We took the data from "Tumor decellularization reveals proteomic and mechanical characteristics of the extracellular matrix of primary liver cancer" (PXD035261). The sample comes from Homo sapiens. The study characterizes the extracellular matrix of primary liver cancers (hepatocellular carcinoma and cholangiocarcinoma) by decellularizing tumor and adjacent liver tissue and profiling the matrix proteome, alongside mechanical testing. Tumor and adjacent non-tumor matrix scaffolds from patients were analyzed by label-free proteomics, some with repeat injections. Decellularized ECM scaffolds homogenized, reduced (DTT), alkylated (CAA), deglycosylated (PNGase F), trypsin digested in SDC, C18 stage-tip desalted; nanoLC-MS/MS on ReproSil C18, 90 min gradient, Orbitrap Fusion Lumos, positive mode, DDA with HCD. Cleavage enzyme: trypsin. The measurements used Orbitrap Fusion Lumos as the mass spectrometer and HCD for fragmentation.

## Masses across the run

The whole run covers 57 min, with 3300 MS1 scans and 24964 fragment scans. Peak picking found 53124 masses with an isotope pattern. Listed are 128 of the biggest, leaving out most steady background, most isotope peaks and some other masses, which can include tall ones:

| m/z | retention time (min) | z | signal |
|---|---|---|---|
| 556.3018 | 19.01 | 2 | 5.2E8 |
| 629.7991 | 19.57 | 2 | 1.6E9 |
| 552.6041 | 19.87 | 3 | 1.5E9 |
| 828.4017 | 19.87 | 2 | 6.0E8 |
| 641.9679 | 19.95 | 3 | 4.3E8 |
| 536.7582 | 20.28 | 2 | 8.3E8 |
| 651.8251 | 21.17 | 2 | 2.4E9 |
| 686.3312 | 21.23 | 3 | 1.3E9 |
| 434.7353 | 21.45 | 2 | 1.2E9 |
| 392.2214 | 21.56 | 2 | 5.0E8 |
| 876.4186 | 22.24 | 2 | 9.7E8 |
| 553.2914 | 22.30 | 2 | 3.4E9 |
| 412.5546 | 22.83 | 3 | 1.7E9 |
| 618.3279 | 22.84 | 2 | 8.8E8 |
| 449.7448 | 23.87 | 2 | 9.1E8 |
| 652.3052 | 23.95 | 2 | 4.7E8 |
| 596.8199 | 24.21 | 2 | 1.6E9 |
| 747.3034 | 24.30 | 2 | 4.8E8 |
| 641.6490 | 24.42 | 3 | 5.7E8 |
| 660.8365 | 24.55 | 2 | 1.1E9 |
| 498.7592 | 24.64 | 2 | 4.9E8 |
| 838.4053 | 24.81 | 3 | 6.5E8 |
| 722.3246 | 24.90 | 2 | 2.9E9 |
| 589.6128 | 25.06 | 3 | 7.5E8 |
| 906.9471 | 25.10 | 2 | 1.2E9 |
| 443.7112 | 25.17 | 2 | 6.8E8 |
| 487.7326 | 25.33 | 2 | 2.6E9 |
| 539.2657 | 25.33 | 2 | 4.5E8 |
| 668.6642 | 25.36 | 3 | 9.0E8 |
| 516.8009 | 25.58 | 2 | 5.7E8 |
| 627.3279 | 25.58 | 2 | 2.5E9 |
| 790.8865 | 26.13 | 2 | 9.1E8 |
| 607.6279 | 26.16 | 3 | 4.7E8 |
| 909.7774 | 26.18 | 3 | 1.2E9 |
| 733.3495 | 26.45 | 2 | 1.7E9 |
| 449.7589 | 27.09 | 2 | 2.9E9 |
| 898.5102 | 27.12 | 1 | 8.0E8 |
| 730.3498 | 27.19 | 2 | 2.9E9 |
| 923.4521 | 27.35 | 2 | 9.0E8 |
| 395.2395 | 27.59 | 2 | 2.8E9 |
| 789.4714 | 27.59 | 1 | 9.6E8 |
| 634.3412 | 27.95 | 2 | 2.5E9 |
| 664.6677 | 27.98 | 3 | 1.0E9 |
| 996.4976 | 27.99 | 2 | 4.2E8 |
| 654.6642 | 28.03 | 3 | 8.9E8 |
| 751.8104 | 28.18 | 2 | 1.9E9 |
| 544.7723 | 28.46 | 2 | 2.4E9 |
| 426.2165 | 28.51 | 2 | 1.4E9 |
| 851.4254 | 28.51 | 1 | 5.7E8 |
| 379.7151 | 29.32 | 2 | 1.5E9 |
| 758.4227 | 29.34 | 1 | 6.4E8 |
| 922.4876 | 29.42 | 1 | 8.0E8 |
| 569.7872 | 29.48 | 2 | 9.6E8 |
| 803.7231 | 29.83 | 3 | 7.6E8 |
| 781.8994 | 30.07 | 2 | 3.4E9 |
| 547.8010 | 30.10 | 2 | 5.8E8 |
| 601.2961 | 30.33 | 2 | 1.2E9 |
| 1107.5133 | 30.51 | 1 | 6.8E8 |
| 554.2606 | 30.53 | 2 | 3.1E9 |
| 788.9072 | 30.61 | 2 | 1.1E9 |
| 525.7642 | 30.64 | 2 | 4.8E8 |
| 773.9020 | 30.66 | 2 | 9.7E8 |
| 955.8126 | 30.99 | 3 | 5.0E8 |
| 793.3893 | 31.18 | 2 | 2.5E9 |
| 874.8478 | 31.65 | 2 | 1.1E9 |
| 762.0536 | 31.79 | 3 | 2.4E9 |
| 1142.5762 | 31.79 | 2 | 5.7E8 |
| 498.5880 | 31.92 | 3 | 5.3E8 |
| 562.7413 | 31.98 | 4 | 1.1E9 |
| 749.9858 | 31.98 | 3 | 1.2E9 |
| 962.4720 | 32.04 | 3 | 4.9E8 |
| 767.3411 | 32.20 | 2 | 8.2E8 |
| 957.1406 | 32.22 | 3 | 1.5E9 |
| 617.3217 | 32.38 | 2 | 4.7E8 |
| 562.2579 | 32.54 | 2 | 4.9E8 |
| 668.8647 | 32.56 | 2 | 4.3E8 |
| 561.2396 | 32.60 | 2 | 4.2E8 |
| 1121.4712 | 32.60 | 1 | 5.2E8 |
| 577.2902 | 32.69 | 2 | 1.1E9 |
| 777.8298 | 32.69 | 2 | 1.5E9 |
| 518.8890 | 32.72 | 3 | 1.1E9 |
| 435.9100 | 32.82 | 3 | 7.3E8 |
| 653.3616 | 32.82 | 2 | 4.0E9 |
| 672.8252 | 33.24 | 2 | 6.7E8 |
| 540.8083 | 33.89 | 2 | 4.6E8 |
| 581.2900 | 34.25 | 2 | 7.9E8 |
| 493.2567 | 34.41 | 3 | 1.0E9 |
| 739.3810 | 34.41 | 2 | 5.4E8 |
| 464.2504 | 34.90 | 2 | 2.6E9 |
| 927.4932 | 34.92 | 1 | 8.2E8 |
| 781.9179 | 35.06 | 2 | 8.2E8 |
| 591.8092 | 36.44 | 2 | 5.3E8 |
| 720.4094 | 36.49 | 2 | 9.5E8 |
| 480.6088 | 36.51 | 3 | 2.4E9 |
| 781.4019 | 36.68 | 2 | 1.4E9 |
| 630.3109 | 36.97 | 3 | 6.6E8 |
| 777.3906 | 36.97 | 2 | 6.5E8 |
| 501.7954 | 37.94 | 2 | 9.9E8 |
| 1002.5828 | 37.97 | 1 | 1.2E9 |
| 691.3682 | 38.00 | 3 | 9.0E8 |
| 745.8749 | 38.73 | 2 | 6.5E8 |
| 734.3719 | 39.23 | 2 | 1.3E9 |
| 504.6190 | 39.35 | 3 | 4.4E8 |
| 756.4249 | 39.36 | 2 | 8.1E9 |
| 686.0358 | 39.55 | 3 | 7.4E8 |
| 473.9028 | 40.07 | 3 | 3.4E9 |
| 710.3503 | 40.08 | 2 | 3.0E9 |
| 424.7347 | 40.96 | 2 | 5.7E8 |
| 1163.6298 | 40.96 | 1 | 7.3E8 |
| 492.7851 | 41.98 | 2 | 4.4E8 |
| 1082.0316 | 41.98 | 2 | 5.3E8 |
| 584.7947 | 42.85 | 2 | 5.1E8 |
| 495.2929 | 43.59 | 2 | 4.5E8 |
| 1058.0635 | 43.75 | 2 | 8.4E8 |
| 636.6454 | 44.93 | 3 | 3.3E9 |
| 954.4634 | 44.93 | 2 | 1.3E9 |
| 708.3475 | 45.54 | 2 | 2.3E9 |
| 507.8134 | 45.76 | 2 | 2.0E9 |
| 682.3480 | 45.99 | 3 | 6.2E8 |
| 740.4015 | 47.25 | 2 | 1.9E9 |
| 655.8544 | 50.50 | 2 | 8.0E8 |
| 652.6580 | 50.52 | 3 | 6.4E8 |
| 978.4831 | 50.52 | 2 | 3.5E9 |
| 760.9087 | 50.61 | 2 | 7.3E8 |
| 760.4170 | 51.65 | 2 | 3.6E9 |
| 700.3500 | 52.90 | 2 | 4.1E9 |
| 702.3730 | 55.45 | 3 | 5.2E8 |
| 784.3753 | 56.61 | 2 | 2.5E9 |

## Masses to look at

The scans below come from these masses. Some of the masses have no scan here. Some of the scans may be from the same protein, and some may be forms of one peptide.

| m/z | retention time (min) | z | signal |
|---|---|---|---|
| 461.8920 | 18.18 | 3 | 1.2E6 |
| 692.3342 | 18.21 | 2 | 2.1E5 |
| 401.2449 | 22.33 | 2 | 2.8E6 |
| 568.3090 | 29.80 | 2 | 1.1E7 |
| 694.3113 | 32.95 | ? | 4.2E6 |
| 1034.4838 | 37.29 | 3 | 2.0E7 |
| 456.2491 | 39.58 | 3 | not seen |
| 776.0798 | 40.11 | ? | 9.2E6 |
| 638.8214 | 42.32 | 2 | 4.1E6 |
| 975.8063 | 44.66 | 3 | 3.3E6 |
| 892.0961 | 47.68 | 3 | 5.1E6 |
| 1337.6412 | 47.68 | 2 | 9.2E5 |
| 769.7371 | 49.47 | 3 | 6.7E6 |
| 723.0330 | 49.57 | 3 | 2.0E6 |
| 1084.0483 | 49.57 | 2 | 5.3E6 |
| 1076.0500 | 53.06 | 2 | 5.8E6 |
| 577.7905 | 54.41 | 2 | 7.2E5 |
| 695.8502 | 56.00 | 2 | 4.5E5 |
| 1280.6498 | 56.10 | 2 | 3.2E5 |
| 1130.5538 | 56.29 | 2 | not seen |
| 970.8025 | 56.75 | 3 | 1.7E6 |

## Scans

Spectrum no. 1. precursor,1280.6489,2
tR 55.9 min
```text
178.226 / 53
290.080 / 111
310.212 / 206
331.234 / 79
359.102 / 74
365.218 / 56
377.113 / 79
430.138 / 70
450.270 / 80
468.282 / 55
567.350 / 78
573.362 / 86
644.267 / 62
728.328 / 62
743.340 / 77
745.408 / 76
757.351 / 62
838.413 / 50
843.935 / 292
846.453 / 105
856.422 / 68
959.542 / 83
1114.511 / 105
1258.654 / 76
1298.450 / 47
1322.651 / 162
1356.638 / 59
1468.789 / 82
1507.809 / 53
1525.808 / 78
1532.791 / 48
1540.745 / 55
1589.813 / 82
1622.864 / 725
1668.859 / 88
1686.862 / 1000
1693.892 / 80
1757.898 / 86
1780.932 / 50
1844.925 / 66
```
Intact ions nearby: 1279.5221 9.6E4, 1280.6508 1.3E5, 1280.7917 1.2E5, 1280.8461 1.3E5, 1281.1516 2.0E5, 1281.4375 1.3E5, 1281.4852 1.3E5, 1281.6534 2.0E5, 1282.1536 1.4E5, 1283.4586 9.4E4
Top hit: LTLVC[Carbamidomethyl]ESAPGPITM[Oxidation]DLTGDLEALK [0.90]
Annotation:
- internal C[Carbamidomethyl]E, 290.08
- b3-H2O, 310.21
- y3, 331.23
- internal C[Carbamidomethyl]ES-H2O, 359.10
- internal PGPI, 365.22
- internal C[Carbamidomethyl]ES, 377.11
- y5, 573.36
- y7, 745.41
- y16^2, 843.94
- y8, 846.45
- b8-H2O, 856.42
- y9, 959.54
- y12-CH4SO, 1258.65
- y12, 1322.65
- y14-CH4SO, 1468.79
- y15-CH4SO, 1525.81
- y14, 1532.79
- y15, 1589.81
- y16-CH4SO, 1622.86
- y16-H2O, 1668.86
- y16, 1686.86
- y17-CH4SO, 1693.89
- y17, 1757.90
- y18-CH4SO, 1780.93
- y18, 1844.93

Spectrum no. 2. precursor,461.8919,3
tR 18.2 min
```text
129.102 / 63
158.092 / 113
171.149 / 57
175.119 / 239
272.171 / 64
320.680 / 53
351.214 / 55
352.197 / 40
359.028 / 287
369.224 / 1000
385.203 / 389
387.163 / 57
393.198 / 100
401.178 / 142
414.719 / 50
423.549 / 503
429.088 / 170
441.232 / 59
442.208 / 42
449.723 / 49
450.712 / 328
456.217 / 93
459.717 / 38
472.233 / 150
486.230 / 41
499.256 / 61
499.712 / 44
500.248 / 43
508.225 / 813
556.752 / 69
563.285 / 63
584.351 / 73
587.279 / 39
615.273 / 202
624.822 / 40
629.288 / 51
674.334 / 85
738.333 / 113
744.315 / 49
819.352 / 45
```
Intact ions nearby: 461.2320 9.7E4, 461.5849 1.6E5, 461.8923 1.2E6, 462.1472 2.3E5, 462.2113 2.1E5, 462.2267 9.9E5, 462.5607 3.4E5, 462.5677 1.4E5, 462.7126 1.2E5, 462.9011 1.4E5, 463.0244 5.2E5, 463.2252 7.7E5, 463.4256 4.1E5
Top hit: DDRVEERDPPR [0.99]
Annotation:
- y1-NH3, 158.09
- y1, 175.12
- y2, 272.17
- y5^2, 320.68
- y3-H2O, 351.21
- y3-NH3, 352.20
- y3, 369.22
- y6^2, 385.20
- b3, 387.16
- internal ERD, 401.18
- y10^3, 423.55
- y7^2, 449.72
- b7^2, 450.71
- prec-NH3^3, 456.22
- b4, 486.23
- y8^2, 499.26
- b8-NH3^2, 499.71
- internal DRVE, 500.25
- b8^2, 508.23
- b9^2, 556.75
- a5, 587.28
- b5, 615.27
- b6, 744.32

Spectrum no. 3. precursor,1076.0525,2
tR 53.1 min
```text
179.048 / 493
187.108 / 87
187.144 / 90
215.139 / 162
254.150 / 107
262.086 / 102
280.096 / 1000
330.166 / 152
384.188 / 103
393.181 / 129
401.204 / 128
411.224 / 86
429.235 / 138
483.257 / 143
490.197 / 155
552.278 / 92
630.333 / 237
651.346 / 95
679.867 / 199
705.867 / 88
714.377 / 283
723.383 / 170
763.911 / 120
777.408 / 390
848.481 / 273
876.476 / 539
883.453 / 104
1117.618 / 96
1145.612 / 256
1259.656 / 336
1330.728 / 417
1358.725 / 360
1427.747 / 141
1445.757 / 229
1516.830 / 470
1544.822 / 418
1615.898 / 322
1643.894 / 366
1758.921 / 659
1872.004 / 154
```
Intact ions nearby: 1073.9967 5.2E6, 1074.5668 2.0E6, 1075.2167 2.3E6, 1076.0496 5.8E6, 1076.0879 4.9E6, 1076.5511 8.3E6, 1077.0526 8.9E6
Top hit: LTGMAFRVPTANVSVVDLTC[Carbamidomethyl] [0.99]
Annotation:
- y1, 179.05
- internal VS, 187.11
- a2, 187.14
- b2, 215.14
- b3-H2O, 254.15
- y2-H2O, 262.09
- y2, 280.10
- internal DLT, 330.17
- internal PTAN, 384.19
- y3, 393.18
- internal SVVD, 401.20
- internal VDLT, 429.24
- internal PTANV, 483.26
- y4-H2O, 490.20
- b12^2, 630.33
- b13^2, 679.87
- b14-H2O^2, 714.38
- b14^2, 723.38
- b15-H2O^2, 763.91
- b7, 777.41
- a8, 848.48
- b8, 876.48
- a11, 1117.62
- b11, 1145.61
- b12, 1259.66
- a13, 1330.73
- b13, 1358.73
- b14-H2O, 1427.75
- b14, 1445.76
- a15, 1516.83
- b15, 1544.82
- a16, 1615.90
- b16, 1643.89
- b17, 1758.92
- b18, 1872.00

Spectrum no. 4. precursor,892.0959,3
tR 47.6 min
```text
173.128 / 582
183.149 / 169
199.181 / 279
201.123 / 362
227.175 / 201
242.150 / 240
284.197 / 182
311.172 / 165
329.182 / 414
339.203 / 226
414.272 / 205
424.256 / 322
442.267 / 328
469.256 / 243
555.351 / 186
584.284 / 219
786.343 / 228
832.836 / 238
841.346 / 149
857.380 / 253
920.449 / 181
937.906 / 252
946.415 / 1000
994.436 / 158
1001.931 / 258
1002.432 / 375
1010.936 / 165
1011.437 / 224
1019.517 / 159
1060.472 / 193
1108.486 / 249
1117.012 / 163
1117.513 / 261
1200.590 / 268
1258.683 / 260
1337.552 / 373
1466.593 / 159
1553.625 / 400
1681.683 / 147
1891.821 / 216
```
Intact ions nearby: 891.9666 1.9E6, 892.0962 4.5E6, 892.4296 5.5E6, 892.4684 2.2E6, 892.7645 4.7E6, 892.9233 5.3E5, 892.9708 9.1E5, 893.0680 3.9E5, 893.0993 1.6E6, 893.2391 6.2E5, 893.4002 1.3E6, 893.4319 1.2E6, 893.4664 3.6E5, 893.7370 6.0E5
Top hit: TVAGIIVEPIQSEGGDNHASDDFFR [0.99]
Annotation:
- a2, 173.13
- internal II-CO, 199.18
- b2, 201.12
- internal II, 227.18
- internal IQ, 242.15
- internal GII, 284.20
- b4-H2O, 311.17
- b4, 329.18
- internal PIQ, 339.20
- a5, 414.27
- b5-H2O, 424.26
- b5, 442.27
- y3, 469.26
- b6, 555.35
- y4, 584.28
- y6, 786.34
- y15-NH3^2, 832.84
- y15^2, 841.35
- y7, 857.38
- y17-NH3^2, 937.91
- y17^2, 946.42
- y8, 994.44
- y18-H2O^2, 1001.93
- y18-NH3^2, 1002.43
- y18^2, 1010.94
- y18^2+i, 1011.44
- y19^2, 1060.47
- y9, 1108.49
- y20^2, 1117.01
- y20^2+i, 1117.51
- y12, 1337.55
- y13, 1466.59
- y14, 1553.63
- y15, 1681.68
- y17, 1891.82

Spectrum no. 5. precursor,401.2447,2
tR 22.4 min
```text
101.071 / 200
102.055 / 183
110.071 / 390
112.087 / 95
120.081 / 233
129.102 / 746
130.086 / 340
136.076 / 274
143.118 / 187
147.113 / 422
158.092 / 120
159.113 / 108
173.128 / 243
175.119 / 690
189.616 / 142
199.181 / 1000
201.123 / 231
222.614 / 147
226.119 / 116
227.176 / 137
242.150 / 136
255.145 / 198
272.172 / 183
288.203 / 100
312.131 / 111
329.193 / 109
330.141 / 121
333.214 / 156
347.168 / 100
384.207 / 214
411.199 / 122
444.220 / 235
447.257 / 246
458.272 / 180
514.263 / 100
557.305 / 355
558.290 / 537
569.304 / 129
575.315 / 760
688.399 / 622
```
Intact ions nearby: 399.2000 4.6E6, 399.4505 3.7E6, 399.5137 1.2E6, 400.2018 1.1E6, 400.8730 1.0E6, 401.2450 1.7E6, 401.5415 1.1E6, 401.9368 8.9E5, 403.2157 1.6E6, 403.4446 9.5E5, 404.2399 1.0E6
Top hit: LLQNSVK [0.99]
Annotation:
- immonium Q, 101.07
- y1-H2O, 129.10
- y1-NH3, 130.09
- y1, 147.11
- a2, 199.18
- b2, 227.18
- internal LQ, 242.15
- internal QNS-H2O, 312.13
- internal QNS, 330.14
- y3, 333.21
- y4, 447.26
- y5-H2O, 557.31
- y5-NH3, 558.29
- y5, 575.32
- y6, 688.40

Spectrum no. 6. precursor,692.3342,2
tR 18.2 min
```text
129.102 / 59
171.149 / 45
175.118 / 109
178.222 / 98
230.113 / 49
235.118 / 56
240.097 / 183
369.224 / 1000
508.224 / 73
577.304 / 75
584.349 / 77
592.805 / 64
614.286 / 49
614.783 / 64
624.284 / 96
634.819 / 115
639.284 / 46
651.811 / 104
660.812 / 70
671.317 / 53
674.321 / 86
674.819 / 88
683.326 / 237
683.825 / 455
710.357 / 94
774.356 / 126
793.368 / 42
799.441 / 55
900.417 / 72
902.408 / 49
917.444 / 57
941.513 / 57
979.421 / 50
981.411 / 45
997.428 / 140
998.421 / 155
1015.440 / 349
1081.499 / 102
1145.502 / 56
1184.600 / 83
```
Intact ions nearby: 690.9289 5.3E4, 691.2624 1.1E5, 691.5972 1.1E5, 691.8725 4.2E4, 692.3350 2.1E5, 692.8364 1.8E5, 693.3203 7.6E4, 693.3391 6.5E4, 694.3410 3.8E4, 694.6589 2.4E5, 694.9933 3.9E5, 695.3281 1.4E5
Same neutral mass as scan 2, at another charge and at about the same time. Shared peaks include that scan's b8^2, y1 and y3.
Top hit: DDRVEERDPPR [0.98]
Annotation:
- y1, 175.12
- y3, 369.22
- b8^2, 508.22
- y9^2, 577.30
- y10^2, 634.82
- prec-H2O^2, 683.33
- prec-NH3^2, 683.83
- b7, 900.42
- b8-H2O, 997.43
- b8-NH3, 998.42
- b8, 1015.44

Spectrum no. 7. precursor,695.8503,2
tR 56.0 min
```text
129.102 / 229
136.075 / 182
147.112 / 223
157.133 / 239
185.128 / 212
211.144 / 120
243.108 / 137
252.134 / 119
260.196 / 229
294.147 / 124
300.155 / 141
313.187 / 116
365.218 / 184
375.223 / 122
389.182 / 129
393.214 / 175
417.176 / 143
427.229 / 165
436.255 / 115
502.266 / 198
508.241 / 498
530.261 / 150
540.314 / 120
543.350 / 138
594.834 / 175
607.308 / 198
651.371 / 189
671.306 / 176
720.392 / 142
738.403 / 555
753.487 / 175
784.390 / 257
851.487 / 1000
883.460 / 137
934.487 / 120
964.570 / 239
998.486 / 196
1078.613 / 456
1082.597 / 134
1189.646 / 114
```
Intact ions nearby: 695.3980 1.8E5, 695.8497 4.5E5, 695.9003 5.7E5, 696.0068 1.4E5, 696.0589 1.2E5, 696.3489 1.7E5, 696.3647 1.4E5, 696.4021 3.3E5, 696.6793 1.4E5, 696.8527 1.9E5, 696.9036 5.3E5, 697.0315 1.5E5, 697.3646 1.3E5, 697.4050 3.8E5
Top hit: [Gln->pyro-Glu]-QPALDVLYDVM[Oxidation]K [0.99]
Annotation:
- y1-H2O, 129.10
- immonium Y, 136.08
- y1, 147.11
- a3, 252.13
- y2, 294.15
- internal ALD, 300.16
- a4, 365.22
- b4, 393.21
- b5, 508.24
- b6, 607.31
- y5, 671.31
- b7, 720.39
- y6, 784.39
- b8, 883.46
- y8-CH4SO, 934.49
- b9, 998.49
Probable second peptide in the scan: LAQNILSYLDLK, 2+, precursor 695.90. Ions: b2 185.13, y2 260.20, b3 313.19, y3 375.22, b4 427.23, b5 540.31, y5 651.37, y6 738.40, y7 851.49, y8 964.57, y9 1078.61

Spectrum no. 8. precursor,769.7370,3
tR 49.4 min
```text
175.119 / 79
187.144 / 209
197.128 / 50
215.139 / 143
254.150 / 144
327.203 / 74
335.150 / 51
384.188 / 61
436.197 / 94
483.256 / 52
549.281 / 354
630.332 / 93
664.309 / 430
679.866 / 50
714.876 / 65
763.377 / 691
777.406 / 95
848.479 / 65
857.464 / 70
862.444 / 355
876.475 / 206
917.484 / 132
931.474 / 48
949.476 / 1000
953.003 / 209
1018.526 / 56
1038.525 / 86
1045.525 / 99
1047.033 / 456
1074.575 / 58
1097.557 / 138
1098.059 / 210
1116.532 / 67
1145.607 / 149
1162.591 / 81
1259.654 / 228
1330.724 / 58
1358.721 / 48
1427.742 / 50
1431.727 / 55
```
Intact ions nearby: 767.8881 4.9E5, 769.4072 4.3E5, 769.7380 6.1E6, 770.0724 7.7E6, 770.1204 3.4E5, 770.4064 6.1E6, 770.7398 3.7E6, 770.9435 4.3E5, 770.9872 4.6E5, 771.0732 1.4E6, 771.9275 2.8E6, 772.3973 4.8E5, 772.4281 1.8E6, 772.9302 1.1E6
Against scan 3, this peptide measures about 156.10 Da heavier. Recurring here: that scan's b2, b7, b8, b11, b12, b12^2, b13 and b13^2. Moved by the same mass: that scan's y1 to 335.15 (y2 here), y2 to 436.20 (y3 here), y3 to 549.28 (y4 here).
Top hit: LTGMAFRVPTANVSVVDLTC[Carbamidomethyl]R [0.99]
Annotation:
- y1, 175.12
- a2, 187.14
- b2-H2O, 197.13
- b2, 215.14
- b3-H2O, 254.15
- y2, 335.15
- internal PTAN, 384.19
- y3, 436.20
- internal PTANV, 483.26
- y4, 549.28
- b12^2, 630.33
- y5, 664.31
- b13^2, 679.87
- y6, 763.38
- b7, 777.41
- a8, 848.48
- y7, 862.44
- b8, 876.48
- y16^2, 917.48
- y8-H2O, 931.47
- y8, 949.48
- y17^2, 953.00
- y18^2, 1018.53
- y19-NH3^2, 1038.53
- y19^2, 1047.03
- b10, 1074.58
- y20^2, 1097.56
- y20^2+i, 1098.06
- b11, 1145.61
- y10, 1162.59
- b12, 1259.65
- a13, 1330.72
- b13, 1358.72
- b14-H2O, 1427.74
- y13, 1431.73

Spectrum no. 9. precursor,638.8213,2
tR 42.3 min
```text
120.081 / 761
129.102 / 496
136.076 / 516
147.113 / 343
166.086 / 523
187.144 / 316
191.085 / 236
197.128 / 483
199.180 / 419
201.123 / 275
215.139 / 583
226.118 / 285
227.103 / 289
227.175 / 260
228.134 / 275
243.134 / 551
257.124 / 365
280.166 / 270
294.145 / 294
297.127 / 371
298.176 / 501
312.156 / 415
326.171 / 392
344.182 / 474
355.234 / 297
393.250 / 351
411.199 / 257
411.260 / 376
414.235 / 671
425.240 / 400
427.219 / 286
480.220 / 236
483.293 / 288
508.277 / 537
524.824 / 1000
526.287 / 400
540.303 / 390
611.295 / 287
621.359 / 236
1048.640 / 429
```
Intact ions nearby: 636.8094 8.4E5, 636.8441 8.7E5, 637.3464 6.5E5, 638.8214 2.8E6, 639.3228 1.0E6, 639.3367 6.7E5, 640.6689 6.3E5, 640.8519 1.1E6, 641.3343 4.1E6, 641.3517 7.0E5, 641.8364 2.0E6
Top hit: LIQQPQNASMF [0.85]
Annotation:
- immonium F, 120.08
- y1, 166.09
- a2, 199.18
- b2, 227.18
- y2, 297.13
- b3, 355.23
- b4, 483.29

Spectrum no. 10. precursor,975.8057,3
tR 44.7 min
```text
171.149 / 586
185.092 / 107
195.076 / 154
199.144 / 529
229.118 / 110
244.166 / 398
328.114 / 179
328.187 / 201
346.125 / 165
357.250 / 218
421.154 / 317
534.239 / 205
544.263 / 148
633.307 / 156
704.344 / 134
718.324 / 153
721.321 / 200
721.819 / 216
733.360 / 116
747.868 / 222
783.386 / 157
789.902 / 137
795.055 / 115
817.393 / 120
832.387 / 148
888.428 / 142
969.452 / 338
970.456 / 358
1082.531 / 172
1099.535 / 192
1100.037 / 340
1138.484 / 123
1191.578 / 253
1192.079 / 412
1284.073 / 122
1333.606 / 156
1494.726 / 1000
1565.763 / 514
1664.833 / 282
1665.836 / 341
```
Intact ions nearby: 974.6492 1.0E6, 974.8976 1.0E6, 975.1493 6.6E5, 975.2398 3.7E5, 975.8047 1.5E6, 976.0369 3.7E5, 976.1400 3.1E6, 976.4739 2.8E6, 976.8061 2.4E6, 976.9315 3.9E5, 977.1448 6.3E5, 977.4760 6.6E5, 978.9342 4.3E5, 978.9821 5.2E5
Top hit: VVETDPSPYC[Carbamidomethyl]IVAPDTVIHC[Carbamidomethyl]EGEPIK [0.90]
Annotation:
- a2, 171.15
- internal PS, 185.09
- b2, 199.14
- internal VE, 229.12
- internal ETD-H2O, 328.11
- b3, 328.19
- internal ETD, 346.13
- y3, 357.25
- internal PYC[Carbamidomethyl], 421.15
- internal PYC[Carbamidomethyl]I, 534.24
- b5, 544.26
- y11-NH3^2, 633.31
- internal PYC[Carbamidomethyl]IVA, 704.34
- internal PSPYC[Carbamidomethyl]I, 718.32
- y13^2, 747.87
- y14^2, 783.39
- y7, 832.39
- y8, 969.45
- b9-H2O, 970.46
- y9, 1082.53
- y19^2, 1099.54
- y19^2+i, 1100.04
- y21^2, 1191.58
- y21^2+i, 1192.08
- b24^2, 1333.61
- y13, 1494.73
- y14, 1565.76
- y15, 1664.83
- y15+i, 1665.84

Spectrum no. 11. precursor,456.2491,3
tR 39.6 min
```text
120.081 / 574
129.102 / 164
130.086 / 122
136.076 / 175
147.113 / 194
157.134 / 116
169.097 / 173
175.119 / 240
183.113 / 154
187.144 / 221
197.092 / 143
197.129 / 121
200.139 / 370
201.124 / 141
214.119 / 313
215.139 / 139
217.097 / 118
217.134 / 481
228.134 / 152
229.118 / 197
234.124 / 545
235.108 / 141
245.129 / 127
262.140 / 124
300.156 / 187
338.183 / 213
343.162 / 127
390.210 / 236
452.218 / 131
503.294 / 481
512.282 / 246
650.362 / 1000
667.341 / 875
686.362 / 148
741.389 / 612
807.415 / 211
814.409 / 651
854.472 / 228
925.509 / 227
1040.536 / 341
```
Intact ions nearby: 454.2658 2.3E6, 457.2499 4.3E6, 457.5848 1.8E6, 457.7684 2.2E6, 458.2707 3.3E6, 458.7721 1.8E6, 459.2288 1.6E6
Top hit: VNLDALTQHLDK [0.99]
Annotation:
- y1-H2O, 129.10
- y1-NH3, 130.09
- y1, 147.11
- b2-NH3, 197.09
- b2, 214.12
- y2, 262.14
- internal LDA, 300.16
- internal NLD, 343.16
- y4, 512.28
- y6, 741.39
- y7, 854.47
- y8, 925.51
- y9, 1040.54

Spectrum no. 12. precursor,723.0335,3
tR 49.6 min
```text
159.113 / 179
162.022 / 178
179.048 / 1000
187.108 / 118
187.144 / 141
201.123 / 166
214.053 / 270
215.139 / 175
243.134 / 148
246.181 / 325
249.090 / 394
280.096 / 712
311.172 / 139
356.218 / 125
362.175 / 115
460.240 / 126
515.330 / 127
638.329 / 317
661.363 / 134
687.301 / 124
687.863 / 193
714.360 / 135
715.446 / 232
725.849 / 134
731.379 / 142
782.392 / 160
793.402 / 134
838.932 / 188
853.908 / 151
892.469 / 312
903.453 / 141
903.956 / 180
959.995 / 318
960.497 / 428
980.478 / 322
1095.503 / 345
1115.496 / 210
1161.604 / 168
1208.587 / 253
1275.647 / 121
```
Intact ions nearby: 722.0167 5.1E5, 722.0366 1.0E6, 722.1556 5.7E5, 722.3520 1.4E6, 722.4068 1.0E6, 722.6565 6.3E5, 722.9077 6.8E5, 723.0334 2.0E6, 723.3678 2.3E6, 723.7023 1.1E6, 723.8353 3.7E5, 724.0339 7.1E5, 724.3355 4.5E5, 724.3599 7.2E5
Against scan 3, this peptide measures about 15.99 Da heavier. Shared peaks include scan 3's b2, y1 and y2. Shifted by that mass, divided by the ion's charge: scan 3's b7 to 793.40, b8 to 892.47, b11 to 1161.60, b12 to 1275.65, b12^2 to 638.33.
Top hit: LTGM[Oxidation]AFRVPTANVSVVDLTC[Carbamidomethyl] [0.90]
Annotation:
- y1, 179.05
- a2, 187.14
- b2, 215.14
- y2, 280.10
- b12^2, 638.33
- b13^2, 687.86
- b14^2, 731.38
- b7, 793.40
- b8, 892.47
- b11, 1161.60
- b12, 1275.65

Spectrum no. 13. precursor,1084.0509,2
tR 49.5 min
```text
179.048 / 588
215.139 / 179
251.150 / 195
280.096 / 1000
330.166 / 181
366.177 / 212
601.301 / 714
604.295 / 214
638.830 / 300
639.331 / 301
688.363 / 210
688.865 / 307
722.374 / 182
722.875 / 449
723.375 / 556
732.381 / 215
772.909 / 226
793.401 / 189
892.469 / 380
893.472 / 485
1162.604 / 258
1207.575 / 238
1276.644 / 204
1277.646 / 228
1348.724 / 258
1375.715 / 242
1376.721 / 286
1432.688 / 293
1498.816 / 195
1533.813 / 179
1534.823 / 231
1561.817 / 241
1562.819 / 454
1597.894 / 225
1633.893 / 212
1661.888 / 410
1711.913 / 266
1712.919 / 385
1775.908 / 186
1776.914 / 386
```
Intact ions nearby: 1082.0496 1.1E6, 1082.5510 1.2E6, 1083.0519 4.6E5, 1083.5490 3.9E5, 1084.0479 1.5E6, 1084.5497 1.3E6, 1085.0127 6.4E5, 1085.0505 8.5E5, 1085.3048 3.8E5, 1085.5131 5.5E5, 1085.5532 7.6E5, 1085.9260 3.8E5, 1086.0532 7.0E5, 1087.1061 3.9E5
The same neutral mass as scan 12, at another charge and at about the same time. The peaks in common include scan 12's b2, b7, b8, y1 and y2.
Top hit: LTGM[Oxidation]AFRVPTANVSVVDLTC[Carbamidomethyl] [0.85]
Annotation:
- y1, 179.05
- b2, 215.14
- y2, 280.10
- internal DLT, 330.17
- b14-H2O^2, 722.37
- b7, 793.40
- b8, 892.47

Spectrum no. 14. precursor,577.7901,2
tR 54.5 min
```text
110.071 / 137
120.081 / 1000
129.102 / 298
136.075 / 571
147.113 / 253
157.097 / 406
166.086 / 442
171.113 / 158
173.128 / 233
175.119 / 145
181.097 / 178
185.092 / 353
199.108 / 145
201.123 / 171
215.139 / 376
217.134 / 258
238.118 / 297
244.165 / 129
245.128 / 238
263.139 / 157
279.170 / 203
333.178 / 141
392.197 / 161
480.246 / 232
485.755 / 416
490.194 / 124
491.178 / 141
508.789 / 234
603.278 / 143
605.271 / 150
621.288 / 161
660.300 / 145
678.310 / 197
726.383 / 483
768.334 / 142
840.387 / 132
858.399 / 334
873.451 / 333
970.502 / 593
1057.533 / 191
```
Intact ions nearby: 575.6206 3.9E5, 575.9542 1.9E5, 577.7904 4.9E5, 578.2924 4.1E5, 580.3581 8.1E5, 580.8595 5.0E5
Top hit: QESYLGPTLF [0.90]
Annotation:
- immonium F, 120.08
- immonium Y, 136.08
- y1, 166.09
- y2, 279.17
- b4-H2O, 490.19
- b4-NH3, 491.18
- b5-H2O, 603.28
- b5, 621.29
- b6-H2O, 660.30
- b6, 678.31
- b8-H2O, 858.40

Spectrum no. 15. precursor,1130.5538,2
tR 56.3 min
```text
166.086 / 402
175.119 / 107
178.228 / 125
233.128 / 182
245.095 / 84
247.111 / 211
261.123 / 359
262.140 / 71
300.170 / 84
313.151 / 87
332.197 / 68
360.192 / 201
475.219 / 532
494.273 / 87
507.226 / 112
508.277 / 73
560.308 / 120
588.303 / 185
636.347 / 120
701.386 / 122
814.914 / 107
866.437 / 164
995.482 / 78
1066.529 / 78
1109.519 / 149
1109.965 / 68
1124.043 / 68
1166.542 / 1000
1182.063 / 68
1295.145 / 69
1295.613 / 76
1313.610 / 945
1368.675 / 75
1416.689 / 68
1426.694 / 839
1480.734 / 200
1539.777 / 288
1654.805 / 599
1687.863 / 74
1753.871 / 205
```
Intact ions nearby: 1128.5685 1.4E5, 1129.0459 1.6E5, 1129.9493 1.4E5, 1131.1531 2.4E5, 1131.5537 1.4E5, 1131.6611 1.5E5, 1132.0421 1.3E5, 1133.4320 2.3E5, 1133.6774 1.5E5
Top hit: VM[Oxidation]PYVDILFGNETEAATFAR [0.99]
Annotation:
- y1, 175.12
- internal PY-CO, 233.13
- internal M[Oxidation]P, 245.10
- b2, 247.11
- internal PY, 261.12
- internal PYV, 360.19
- internal PYVD, 475.22
- y4, 494.27
- b4, 507.23
- internal PYVDI, 588.30
- y6, 636.35
- internal PYVDIL, 701.39
- y8, 866.44
- y9, 995.48
- y10, 1109.52
- y11, 1166.54
- y12, 1313.61
- y13, 1426.69
- y14, 1539.78
- y15, 1654.81
- y16, 1753.87

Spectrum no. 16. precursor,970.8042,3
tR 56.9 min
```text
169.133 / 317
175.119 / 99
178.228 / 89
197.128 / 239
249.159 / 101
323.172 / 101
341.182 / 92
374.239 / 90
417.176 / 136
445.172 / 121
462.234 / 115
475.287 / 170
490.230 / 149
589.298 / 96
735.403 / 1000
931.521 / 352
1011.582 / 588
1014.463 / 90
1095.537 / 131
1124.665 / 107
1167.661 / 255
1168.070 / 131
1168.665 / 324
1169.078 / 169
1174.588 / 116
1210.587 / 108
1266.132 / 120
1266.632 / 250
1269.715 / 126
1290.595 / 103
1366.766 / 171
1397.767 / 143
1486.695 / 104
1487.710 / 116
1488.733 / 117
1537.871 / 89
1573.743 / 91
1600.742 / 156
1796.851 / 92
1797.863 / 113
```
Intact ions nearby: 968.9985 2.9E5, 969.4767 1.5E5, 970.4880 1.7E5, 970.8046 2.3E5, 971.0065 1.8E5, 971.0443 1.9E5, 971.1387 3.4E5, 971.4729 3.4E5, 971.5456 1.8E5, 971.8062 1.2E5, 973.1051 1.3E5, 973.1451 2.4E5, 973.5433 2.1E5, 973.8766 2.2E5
Top hit: ESYPVFYLFRDGDFENPVPYTGAVK [0.90]
Annotation:
- y4, 374.24
- y5, 475.29
- internal PYTGA, 490.23
- internal PYTGAV, 589.30
- y7, 735.40
- y9, 931.52
- y20^2, 1168.07
- y22^2, 1266.13
- y22^2+i, 1266.63

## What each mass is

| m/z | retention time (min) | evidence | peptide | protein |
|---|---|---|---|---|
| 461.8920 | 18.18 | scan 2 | DDRVEERDPPR | EIF3A |
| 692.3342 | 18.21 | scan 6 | DDRVEERDPPR | EIF3A |
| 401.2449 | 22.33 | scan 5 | LLQNSVK | HNRNPK |
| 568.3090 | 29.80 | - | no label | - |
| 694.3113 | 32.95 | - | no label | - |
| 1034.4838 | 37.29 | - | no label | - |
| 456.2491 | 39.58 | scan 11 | VNLDALTQHLDK | ABHD11 |
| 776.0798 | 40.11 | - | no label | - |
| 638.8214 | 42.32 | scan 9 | LIQQPQNASMF | ABAT |
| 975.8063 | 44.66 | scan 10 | VVETDPSPYC[Carbamidomethyl]IVAPDTVIHC[Carbamidomethyl]EGEPIK | VCP |
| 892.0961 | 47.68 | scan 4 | TVAGIIVEPIQSEGGDNHASDDFFR | ABAT |
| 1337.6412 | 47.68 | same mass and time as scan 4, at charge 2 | TVAGIIVEPIQSEGGDNHASDDFFR | ABAT |
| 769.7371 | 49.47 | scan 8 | LTGMAFRVPTANVSVVDLTC[Carbamidomethyl]R | GAPDH |
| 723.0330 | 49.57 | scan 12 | LTGM[Oxidation]AFRVPTANVSVVDLTC[Carbamidomethyl] | GAPDH |
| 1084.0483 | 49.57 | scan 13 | LTGM[Oxidation]AFRVPTANVSVVDLTC[Carbamidomethyl] | GAPDH |
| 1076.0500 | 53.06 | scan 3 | LTGMAFRVPTANVSVVDLTC[Carbamidomethyl] | GAPDH |
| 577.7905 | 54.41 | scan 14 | QESYLGPTLF | ABHD11 |
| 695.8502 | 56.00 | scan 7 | [Gln->pyro-Glu]-QPALDVLYDVM[Oxidation]K | EIF3A |
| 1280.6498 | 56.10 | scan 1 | LTLVC[Carbamidomethyl]ESAPGPITM[Oxidation]DLTGDLEALK | ARHGDIB |
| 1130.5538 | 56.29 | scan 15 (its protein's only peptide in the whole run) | VM[Oxidation]PYVDILFGNETEAATFAR | ADK (rests on one peptide) |
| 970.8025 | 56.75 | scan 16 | ESYPVFYLFRDGDFENPVPYTGAVK | ERP29 |

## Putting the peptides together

- Scans 2, 6 and 7: 2 peptides of Eukaryotic translation initiation factor 3 subunit A (EIF3A, Q14152). These scans cover residues 25-36 and 1318-1328 of its 1382 residues.
- Scans 3, 8, 12 and 13: 2 peptides of Glyceraldehyde-3-phosphate dehydrogenase (GAPDH, P04406). These scans cover residues 228-248 of its 335 residues.
- Scans 4 and 9: 2 peptides of 4-aminobutyrate aminotransferase, mitochondrial (ABAT, P80404). These scans cover residues 115-125 and 286-310 of its 500 residues.
- Scans 11 and 14: 2 peptides of sn-1-specific diacylglycerol lipase ABHD11 (ABHD11, Q8NFV4). These scans cover residues 225-236 and 244-253 of its 306 residues.